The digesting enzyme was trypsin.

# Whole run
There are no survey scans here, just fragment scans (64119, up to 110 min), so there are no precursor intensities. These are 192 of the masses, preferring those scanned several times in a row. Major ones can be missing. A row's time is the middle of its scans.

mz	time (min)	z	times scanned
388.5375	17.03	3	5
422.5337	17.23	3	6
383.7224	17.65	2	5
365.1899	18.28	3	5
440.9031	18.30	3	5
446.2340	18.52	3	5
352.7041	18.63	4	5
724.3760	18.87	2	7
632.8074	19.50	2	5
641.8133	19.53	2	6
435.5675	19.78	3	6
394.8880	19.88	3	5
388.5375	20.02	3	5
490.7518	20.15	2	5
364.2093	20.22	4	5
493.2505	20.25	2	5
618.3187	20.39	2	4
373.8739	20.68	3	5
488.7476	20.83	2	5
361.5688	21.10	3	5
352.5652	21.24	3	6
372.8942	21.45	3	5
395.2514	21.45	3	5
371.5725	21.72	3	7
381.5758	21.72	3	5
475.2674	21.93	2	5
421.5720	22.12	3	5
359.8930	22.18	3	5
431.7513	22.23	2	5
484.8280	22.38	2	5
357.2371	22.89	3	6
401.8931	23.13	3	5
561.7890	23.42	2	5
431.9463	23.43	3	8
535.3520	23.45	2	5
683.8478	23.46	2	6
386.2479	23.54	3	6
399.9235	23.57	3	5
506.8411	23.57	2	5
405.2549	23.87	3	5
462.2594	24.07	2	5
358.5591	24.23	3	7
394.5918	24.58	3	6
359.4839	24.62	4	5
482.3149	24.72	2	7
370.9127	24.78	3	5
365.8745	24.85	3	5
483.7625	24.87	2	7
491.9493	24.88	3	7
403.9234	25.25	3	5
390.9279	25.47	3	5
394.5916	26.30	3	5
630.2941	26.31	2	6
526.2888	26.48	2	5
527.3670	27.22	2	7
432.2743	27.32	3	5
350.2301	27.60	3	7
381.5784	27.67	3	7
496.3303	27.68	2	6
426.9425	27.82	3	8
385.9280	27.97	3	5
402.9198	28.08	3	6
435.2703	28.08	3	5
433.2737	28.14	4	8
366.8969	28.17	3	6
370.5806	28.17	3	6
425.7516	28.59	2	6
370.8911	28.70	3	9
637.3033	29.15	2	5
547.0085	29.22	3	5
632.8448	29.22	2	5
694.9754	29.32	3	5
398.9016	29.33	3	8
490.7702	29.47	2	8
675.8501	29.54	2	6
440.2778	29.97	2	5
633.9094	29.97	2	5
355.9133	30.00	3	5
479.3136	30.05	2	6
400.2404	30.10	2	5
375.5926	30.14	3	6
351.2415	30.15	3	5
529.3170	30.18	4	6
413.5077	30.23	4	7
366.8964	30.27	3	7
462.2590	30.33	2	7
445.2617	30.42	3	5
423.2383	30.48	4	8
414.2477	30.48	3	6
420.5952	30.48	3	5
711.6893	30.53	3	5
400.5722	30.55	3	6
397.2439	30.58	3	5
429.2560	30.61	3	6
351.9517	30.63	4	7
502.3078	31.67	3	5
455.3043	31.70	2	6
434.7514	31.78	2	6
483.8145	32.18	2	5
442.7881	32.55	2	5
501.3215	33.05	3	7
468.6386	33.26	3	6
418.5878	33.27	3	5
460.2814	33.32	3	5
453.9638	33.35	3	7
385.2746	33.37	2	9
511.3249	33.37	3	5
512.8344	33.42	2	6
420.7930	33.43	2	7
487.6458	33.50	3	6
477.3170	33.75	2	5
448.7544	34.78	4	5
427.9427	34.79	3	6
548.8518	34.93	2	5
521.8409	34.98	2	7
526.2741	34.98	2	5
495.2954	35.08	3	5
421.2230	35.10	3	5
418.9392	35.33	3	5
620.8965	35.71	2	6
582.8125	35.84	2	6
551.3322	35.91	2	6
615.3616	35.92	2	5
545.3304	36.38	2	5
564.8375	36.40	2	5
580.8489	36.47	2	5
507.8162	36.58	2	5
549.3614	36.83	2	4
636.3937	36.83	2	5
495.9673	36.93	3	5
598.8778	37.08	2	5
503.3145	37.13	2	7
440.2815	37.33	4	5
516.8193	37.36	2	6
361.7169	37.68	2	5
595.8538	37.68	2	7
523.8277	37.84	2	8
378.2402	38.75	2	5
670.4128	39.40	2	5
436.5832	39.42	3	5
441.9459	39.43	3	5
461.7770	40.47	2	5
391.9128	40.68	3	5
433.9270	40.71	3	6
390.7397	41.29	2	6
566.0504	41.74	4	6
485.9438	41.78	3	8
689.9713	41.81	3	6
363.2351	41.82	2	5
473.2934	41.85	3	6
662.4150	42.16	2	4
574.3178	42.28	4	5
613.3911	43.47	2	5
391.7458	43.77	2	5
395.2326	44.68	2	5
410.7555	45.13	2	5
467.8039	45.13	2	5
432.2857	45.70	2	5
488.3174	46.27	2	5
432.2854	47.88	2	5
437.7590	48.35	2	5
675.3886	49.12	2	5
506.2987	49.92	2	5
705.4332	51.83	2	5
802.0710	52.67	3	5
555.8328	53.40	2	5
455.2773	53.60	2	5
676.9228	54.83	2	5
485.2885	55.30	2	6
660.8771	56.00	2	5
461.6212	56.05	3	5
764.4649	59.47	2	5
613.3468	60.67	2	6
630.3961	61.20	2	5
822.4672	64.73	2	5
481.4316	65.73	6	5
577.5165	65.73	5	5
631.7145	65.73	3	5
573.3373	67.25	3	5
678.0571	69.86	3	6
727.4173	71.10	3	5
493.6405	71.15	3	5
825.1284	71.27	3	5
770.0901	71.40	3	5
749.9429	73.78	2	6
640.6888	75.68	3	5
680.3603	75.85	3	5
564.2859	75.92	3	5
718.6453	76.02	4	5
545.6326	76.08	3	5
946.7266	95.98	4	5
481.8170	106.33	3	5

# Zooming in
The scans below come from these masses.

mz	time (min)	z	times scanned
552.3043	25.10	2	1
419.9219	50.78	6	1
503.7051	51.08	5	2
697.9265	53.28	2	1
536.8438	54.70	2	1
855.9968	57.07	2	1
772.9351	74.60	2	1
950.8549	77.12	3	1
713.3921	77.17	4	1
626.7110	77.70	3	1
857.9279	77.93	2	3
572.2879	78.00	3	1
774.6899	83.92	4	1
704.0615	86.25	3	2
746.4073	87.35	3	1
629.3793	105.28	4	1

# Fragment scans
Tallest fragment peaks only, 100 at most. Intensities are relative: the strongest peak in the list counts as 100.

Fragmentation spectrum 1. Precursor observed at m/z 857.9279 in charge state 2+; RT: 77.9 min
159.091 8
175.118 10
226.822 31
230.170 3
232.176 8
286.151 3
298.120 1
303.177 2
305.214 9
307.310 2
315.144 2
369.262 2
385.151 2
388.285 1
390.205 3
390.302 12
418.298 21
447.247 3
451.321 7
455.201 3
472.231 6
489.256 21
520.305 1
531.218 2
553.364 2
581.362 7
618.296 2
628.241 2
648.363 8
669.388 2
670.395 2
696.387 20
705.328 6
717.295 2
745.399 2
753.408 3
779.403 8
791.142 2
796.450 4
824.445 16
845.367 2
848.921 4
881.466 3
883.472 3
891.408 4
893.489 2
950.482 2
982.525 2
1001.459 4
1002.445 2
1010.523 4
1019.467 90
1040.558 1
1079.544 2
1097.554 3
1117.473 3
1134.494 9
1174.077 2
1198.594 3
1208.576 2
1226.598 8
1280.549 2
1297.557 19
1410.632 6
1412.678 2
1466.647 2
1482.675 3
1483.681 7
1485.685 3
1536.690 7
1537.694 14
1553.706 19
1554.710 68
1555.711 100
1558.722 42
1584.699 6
Peptide call: [TMTpro]-LYDGAWSEWGAR (confidence 99%)
Peak assignments:
ion	m/z
y1	175.118
y3	303.177
y4	489.256
y5	618.296
y6	705.328
y7	891.408
y9	1019.467
y10	1134.494
y11	1297.557
b1	418.298
b2	581.362
b3	696.387
b4	753.408
b5	824.445
b6	1010.523
b7	1097.554
b8	1226.598
b9	1412.678
y3-NH3	286.151
y4-NH3	472.231
y9-H2O	1001.459
y9-NH3	1002.445
y10-NH3	1117.473
b7-H2O	1079.544
a1	390.302
a2	553.364
a5	796.450
a6	982.525
parent-H2O++	848.921
GAW internal	315.144
immonium W	159.091
tag ion	305.214

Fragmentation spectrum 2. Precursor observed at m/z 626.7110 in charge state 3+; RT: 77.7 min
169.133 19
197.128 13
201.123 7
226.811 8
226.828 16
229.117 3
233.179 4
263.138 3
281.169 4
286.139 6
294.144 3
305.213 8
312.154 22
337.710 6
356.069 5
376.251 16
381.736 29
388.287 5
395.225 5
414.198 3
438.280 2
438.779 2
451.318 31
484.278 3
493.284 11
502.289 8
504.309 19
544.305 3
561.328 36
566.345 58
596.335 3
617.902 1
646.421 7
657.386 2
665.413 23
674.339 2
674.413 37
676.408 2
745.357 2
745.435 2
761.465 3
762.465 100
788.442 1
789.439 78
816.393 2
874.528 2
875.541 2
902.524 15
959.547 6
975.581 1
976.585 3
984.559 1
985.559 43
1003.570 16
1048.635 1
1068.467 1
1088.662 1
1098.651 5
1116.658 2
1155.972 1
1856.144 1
Peptide call: [TMTpro]-AQGLDLTIPVDK[TMTpro] (confidence 99%)
Peak assignments:
ion	m/z
y1	451.318
y2	566.345
y3	665.413
y4	762.465
y4++	381.736
y5	875.541
y5++	438.280
b1	376.251
b2	504.309
b3	561.328
b4	674.413
b5	789.439
b6	902.524
b7	1003.570
b8	1116.658
y4-NH3	745.435
b3-NH3	544.305
b4-NH3	657.386
b7-H2O	985.559
b8-H2O	1098.651
a4	646.421
a6	874.528
a7	975.581
a8	1088.662
PV-CO internal	169.133
PV internal	197.128
LD-CO internal	201.123
LD internal	229.117
GLD internal	286.139
PVD internal	312.154
QGLD internal	414.198
tag ion	305.213
y5++ M+1	438.779

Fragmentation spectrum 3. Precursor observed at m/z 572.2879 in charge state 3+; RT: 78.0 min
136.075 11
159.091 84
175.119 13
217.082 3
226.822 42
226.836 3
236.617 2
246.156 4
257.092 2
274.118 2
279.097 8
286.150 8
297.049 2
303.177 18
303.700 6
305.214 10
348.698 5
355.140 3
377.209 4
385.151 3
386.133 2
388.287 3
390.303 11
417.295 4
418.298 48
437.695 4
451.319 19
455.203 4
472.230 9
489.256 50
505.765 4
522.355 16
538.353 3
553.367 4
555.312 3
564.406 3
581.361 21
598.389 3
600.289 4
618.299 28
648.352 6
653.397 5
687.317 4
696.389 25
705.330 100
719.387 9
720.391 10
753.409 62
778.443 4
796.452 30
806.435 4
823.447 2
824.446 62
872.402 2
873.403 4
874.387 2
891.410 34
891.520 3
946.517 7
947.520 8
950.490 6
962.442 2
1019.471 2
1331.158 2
Same neutral mass as scan 1, at another charge and at about the same time. The peaks in common include that scan's b5, y1, y3, y4, y5, y6, y7 and y9.
Peptide call: [TMTpro]-LYDGAWSEWGAR (confidence 99%)
Peak assignments:
ion	m/z
y1	175.119
y2	246.156
y3	303.177
y4	489.256
y5	618.299
y6	705.330
y7	891.410
y8	962.442
y9	1019.471
b1	418.298
b2	581.361
b3	696.389
b4	753.409
b5	824.446
y3-NH3	286.150
y4-NH3	472.230
y4-NH3++	236.617
y5-H2O	600.289
y6-H2O	687.317
y7-H2O	873.403
y7-NH3	874.387
y7-NH3++	437.695
b5-H2O	806.435
a1	390.303
a2	553.367
a5	796.452
SE internal	217.082
WS internal	274.118
YD internal	279.097
immonium Y	136.075
immonium W	159.091
tag ion	305.214
Likely interfering peptide: [TMTpro]-EVDALGGLMAK[TMTpro], 3+, precursor 571.33. Ions: y1 451.319, y2 522.355, b3 648.352, y3 653.397, b4 719.387, b7 946.517

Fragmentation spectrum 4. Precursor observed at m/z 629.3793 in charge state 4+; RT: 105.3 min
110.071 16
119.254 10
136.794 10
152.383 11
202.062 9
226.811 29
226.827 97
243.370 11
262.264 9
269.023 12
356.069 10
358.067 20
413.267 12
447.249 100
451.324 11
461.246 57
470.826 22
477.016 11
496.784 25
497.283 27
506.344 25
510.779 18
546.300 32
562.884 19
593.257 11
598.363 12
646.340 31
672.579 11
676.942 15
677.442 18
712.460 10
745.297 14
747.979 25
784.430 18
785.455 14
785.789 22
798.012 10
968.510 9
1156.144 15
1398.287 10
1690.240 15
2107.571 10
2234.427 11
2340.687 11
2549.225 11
Peptide call: [TMTpro]-GVHEGHVAAEVIAGK[TMTpro]K[TMTpro] (confidence 99%)
Peak assignments:
ion	m/z
y1	451.324
y3++	470.826
y4++	506.344
y5++	562.884
y7++	676.942
y8++	712.460
y9++	747.979
b3	598.363
b5	784.430
b6++	461.246
b7++	510.779
b8++	546.300
b10++	646.340
immonium H	110.071
y7++ M+1	677.442

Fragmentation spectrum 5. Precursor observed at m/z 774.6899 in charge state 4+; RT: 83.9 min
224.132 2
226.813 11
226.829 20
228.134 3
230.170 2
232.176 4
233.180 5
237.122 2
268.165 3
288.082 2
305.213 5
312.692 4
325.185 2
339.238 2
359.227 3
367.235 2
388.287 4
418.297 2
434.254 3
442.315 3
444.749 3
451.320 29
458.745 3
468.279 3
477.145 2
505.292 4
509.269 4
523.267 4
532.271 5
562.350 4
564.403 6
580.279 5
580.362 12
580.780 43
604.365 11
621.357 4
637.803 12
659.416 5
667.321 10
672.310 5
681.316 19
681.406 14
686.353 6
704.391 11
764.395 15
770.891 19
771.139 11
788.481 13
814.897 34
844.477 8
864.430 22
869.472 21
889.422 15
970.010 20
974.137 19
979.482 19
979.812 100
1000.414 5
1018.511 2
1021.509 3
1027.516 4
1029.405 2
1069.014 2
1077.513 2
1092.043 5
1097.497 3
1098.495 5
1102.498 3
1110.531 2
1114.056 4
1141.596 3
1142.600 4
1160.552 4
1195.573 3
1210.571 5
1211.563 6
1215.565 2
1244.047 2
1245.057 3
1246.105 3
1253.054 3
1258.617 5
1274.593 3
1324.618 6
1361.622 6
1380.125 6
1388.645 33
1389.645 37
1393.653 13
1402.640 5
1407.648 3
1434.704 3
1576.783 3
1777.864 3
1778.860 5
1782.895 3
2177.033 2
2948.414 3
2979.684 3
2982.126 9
Peptide call: [TMTpro]-EAVLAFN[Deamidated]GDVQVETFSSLK[TMTpro]K[TMTpro] (confidence 70%); something else (confidence 30%)
Peak assignments:
ion	m/z
y1	451.320
y2++	442.315
y6++	659.416
b1	434.254
b2	505.292
b3	604.365
b5	788.481
tag ion	305.213

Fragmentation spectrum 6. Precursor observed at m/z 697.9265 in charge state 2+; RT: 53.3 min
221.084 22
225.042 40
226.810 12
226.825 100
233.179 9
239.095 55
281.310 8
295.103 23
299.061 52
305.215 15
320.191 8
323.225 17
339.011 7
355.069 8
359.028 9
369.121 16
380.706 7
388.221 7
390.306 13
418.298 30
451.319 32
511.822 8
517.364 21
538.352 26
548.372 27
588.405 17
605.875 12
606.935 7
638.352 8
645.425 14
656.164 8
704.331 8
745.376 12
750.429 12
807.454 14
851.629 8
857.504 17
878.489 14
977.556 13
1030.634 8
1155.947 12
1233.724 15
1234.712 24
Peptide call: [TMTpro]-LVAGPN[Deamidated]SK[TMTpro] (confidence 98%)
Peak assignments:
ion	m/z
y1	451.319
y2	538.352
y4	750.429
y5	807.454
y6	878.489
y7	977.556
b1	418.298
b2	517.364
b3	588.405
b4	645.425
b6	857.504
a1	390.306
tag ion	305.215

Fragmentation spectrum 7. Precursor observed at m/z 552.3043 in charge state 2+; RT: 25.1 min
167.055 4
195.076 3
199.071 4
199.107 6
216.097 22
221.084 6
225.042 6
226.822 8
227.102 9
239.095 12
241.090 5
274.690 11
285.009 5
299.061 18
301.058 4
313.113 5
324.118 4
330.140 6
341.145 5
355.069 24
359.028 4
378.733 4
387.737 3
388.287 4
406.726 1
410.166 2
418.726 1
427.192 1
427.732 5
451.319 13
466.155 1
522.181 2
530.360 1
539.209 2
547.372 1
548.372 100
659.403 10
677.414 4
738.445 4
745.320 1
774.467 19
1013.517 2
Peptide call: TNNPEPK[TMTpro] (confidence 99%)
Peak assignments:
ion	m/z
y1	451.319
y2	548.372
y3	677.414
y4	774.467
y4++	387.737
b2	216.097
b3	330.140
b4	427.192
y2-H2O	530.360
y3-H2O	659.403
y4-H2O++	378.733
b2-NH3	199.071
b3-NH3	313.113
b4-NH3	410.166
b5-NH3	539.209
PE-CO internal	199.107
PE internal	227.102
NPE internal	341.145

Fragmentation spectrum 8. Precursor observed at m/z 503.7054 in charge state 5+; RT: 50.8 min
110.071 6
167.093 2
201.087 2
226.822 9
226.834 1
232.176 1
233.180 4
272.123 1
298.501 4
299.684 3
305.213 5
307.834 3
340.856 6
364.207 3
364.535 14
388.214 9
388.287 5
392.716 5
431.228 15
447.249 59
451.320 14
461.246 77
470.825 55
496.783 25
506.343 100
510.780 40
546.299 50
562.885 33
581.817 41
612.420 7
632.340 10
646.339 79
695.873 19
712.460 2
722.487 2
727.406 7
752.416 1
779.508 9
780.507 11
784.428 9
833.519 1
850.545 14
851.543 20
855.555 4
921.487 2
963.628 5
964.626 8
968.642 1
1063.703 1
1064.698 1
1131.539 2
The same neutral mass as scan 4, in a different charge state, but 55 min earlier. Shared peaks include that scan's b7++, b8++, b10++, y1, y3++, y4++, y5++ and y8++.
Peptide call: [TMTpro]-GVHEGHVAAEVIAGK[TMTpro]K[TMTpro] (confidence 99%)
Peak assignments:
ion	m/z
y1	451.320
y3++	470.825
y4++	506.343
y5++	562.885
y6++	612.420
y8++	712.460
b3++	299.684
b4	727.406
b4++	364.207
b5	784.428
b5++	392.716
b6	921.487
b6++	461.246
b6+++	307.834
b7++	510.780
b7+++	340.856
b8++	546.299
b8+++	364.535
b9++	581.817
b9+++	388.214
b10++	646.339
b10+++	431.228
b11++	695.873
b12++	752.416
AE internal	201.087
AAE internal	272.123
immonium H	110.071
tag ion	305.213

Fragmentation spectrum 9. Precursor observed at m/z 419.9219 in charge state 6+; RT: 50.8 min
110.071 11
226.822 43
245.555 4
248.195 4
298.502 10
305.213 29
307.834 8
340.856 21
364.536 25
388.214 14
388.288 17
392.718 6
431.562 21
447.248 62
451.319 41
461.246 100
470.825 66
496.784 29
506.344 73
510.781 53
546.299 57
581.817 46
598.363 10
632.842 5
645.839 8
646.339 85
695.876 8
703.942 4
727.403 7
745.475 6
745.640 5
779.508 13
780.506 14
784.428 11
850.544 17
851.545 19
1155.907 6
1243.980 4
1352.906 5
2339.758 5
The same neutral mass as scan 4, at another charge, but 54 min earlier. Recurring here: that scan's b5, b6++, b7++, b8++, b10++, y1, y3++ and y4++.
Peptide call: [TMTpro]-GVHEGHVAAEVIAGK[TMTpro]K[TMTpro] (confidence 99%)
Peak assignments:
ion	m/z
y1	451.319
y3++	470.825
y4++	506.344
b3	598.363
b4	727.403
b5	784.428
b5++	392.718
b6++	461.246
b6+++	307.834
b7++	510.781
b7+++	340.856
b8++	546.299
b8+++	364.536
b9++	581.817
b9+++	388.214
b10++	646.339
b11++	695.876
y8-NH3++	703.942
immonium H	110.071
tag ion	305.213

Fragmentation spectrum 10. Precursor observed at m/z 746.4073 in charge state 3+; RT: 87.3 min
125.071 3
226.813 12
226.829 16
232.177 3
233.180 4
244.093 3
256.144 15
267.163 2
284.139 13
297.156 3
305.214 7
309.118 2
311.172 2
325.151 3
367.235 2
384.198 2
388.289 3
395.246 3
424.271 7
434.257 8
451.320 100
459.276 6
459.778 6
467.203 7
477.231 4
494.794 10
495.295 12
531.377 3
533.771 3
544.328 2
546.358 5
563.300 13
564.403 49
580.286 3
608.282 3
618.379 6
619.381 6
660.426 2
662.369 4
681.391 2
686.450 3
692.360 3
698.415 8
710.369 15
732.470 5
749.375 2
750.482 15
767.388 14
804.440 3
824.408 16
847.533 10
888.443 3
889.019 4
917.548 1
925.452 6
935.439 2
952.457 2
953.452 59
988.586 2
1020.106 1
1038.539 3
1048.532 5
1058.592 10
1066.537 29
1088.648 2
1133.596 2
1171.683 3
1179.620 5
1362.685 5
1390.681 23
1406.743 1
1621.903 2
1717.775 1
Peptide call: [TMTpro]-EEFGGELID[Dehydrated]GGPWLK[TMTpro] (confidence 85%); something else (confidence 15%)
Peak assignments:
ion	m/z
y1	451.320
y2	564.403
y3	750.482
y4	847.533
y4++	424.271
y7	1058.592
y8	1171.683
b1	434.257
b2	563.300
b3	710.369
b4	767.388
b5	824.408
b6	953.452
b7	1066.537
b8	1179.620
b11	1390.681
y3-H2O	732.470
y3-NH3++	367.235
b3-H2O	692.360
b4-H2O	749.375
b6-H2O	935.439
b7-H2O	1048.532
a6	925.452
a7	1038.539
a11	1362.685
GGE internal	244.093
PW-CO internal	256.144
PW internal	284.139
D[Dehydrated]GGP internal	309.118
ID[Dehydrated]GG internal	325.151
tag ion	305.214

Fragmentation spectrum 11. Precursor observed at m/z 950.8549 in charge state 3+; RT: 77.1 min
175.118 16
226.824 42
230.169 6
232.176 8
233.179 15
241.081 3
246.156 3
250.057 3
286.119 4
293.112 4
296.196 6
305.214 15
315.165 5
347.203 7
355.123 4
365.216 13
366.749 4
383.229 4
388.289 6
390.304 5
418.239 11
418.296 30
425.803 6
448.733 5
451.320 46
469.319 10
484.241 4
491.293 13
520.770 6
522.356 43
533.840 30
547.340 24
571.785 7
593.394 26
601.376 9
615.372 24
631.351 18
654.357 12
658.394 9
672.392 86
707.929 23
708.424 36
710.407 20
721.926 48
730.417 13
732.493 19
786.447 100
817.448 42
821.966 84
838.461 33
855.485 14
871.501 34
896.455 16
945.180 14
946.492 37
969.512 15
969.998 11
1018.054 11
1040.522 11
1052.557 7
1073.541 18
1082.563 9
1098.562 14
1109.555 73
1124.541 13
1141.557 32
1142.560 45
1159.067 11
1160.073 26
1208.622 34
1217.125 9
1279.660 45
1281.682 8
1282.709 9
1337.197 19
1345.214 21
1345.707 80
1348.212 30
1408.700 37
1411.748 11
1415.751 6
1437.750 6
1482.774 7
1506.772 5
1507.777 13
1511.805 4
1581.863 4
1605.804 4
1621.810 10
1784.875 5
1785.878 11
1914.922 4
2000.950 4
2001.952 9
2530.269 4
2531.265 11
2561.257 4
Peptide call: [TMTpro]-LK[TMTpro]SEYNVEAVYESVNVATAR (confidence 99%)
Peak assignments:
ion	m/z
y1	175.118
y2	246.156
y3	347.203
y4	418.239
y6	631.351
y7	730.417
y8	817.448
y9	946.492
y10	1109.555
y11	1208.622
y12	1279.660
y13	1408.700
y14	1507.777
y15	1621.810
y16	1784.875
y18	2000.950
y19++	1217.125
b1	418.296
b2++	425.803
b3++	469.319
b4++	533.840
b5++	615.372
b6++	672.392
b7++	721.926
b8++	786.447
b9++	821.966
b10++	871.501
b13-NH3++	1052.557
a1	390.304
parent-NH3+++	945.180
EY internal	293.112
tag ion	305.214
y16 M+1	1785.878

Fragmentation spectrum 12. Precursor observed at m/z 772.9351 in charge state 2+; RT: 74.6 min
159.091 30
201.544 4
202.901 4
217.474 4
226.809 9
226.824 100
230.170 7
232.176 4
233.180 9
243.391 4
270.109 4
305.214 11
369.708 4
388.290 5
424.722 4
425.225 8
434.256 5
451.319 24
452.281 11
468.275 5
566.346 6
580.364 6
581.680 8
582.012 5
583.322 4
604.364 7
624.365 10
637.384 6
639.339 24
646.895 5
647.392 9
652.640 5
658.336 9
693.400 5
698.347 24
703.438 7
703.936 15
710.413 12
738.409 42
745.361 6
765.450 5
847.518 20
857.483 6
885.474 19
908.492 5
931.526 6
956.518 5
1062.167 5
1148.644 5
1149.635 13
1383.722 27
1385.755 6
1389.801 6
Peptide call: [TMTpro]-FMDPIADK[TMTpro] (confidence 99%)
Peak assignments:
ion	m/z
y1	451.319
y2	566.346
y3	637.384
y5	847.518
b1	452.281
b2	583.322
b3	698.347
b5	908.492
tag ion	305.214

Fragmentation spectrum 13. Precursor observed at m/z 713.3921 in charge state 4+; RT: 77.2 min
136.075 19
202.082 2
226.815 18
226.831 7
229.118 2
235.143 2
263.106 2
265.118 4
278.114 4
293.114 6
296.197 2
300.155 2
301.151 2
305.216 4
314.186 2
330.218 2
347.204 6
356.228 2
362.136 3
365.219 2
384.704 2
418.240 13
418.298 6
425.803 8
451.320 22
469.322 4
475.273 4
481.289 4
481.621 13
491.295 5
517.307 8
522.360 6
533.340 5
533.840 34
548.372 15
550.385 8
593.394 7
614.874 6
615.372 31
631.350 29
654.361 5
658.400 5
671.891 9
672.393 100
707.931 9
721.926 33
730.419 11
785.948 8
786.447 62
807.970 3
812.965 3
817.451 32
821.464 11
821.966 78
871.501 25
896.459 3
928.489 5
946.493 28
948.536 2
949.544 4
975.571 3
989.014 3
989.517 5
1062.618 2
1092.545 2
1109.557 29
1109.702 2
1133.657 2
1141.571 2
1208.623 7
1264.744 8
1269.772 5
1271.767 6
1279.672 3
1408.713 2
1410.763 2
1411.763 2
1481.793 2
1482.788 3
Same neutral mass as scan 11, at another charge and at about the same time. The peaks in common include that scan's y6, y7, y8, y9, y10, y11, y12 and y13.
Peptide call: [TMTpro]-LK[TMTpro]SEYNVEAVYESVNVATAR (confidence 99%)
Peak assignments:
ion	m/z
y3	347.204
y4	418.240
y5	517.307
y6	631.350
y7	730.419
y8	817.451
y9	946.493
y10	1109.557
y11	1208.623
y12	1279.672
y13	1408.713
b1	418.298
b2++	425.803
b3++	469.322
b4++	533.840
b5++	615.372
b6++	672.393
b7++	721.926
b8++	786.447
b9++	821.966
b10++	871.501
y9-H2O	928.489
b9-H2O++	812.965
VE internal	229.118
EY-CO internal	265.118
YN internal	278.114
EY internal	293.114
VEA internal	300.155
SVN internal	301.151
immonium Y	136.075
tag ion	305.216

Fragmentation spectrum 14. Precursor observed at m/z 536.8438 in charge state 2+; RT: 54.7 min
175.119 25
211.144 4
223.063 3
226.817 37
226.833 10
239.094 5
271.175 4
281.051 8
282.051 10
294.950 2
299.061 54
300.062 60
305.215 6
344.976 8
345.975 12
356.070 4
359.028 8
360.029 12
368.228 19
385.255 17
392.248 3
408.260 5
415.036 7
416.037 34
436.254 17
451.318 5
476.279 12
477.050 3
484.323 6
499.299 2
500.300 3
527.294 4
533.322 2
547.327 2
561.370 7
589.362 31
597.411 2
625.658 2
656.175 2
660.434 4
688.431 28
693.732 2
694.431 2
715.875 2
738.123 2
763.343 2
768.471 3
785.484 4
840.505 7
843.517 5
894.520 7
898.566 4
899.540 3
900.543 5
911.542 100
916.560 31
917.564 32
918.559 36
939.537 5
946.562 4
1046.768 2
Peptide call: [TMTpro]-GNIVPLR (confidence 75%); something else (confidence 25%)
Peak assignments:
ion	m/z
y1	175.119
y3	385.255
y4	484.323
y5	597.411
b2	476.279
b3	589.362
b4	688.431
b5	785.484
b6	898.566
y2-NH3	271.175
y3-NH3	368.228
a3	561.370
a4	660.434
tag ion	305.215

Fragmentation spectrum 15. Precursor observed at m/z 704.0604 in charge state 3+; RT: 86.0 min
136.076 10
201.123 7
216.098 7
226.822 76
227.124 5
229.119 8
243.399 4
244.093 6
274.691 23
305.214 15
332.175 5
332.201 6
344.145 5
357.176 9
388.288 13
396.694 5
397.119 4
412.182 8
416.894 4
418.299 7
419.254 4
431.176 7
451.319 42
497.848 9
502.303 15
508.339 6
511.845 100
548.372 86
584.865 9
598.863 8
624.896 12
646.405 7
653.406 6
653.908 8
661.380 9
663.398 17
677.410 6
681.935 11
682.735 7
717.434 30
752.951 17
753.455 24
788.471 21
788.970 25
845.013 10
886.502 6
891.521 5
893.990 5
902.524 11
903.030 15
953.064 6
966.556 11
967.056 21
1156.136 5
Peptide call: [TMTpro]-LDLVDAM[Oxidation]IQGADPK[TMTpro] (confidence 90%)
Peak assignments:
ion	m/z
y1	451.319
y2	548.372
y2++	274.691
y3	663.398
y3++	332.201
b1	418.299
b3	646.405
GAD internal	244.093
tag ion	305.214

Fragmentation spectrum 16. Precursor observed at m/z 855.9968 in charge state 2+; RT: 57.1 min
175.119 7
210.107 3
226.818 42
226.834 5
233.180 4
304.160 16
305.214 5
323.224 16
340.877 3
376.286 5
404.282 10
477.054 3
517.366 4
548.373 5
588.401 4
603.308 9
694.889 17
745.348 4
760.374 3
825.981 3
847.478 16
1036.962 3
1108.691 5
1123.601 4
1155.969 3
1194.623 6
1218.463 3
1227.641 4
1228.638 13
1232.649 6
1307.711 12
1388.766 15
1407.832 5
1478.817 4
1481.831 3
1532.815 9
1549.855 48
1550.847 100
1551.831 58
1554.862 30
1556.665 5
Peptide call: no reliable match

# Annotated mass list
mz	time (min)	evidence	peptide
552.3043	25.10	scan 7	TNNPEPK[TMTpro]
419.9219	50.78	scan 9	[TMTpro]-GVHEGHVAAEVIAGK[TMTpro]K[TMTpro]
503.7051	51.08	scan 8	[TMTpro]-GVHEGHVAAEVIAGK[TMTpro]K[TMTpro]
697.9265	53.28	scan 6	[TMTpro]-LVAGPN[Deamidated]SK[TMTpro]
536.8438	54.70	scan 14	[TMTpro]-GNIVPLR (uncertain)
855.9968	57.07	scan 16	unknown
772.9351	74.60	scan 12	[TMTpro]-FMDPIADK[TMTpro]
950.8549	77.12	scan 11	[TMTpro]-LK[TMTpro]SEYNVEAVYESVNVATAR
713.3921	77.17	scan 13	[TMTpro]-LK[TMTpro]SEYNVEAVYESVNVATAR
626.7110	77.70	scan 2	[TMTpro]-AQGLDLTIPVDK[TMTpro]
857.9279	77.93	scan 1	[TMTpro]-LYDGAWSEWGAR
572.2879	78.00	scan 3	[TMTpro]-LYDGAWSEWGAR
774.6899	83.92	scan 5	[TMTpro]-EAVLAFN[Deamidated]GDVQVETFSSLK[TMTpro]K[TMTpro] (uncertain)
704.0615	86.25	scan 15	[TMTpro]-LDLVDAM[Oxidation]IQGADPK[TMTpro]
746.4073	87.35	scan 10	[TMTpro]-EEFGGELID[Dehydrated]GGPWLK[TMTpro]
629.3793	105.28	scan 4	[TMTpro]-GVHEGHVAAEVIAGK[TMTpro]K[TMTpro]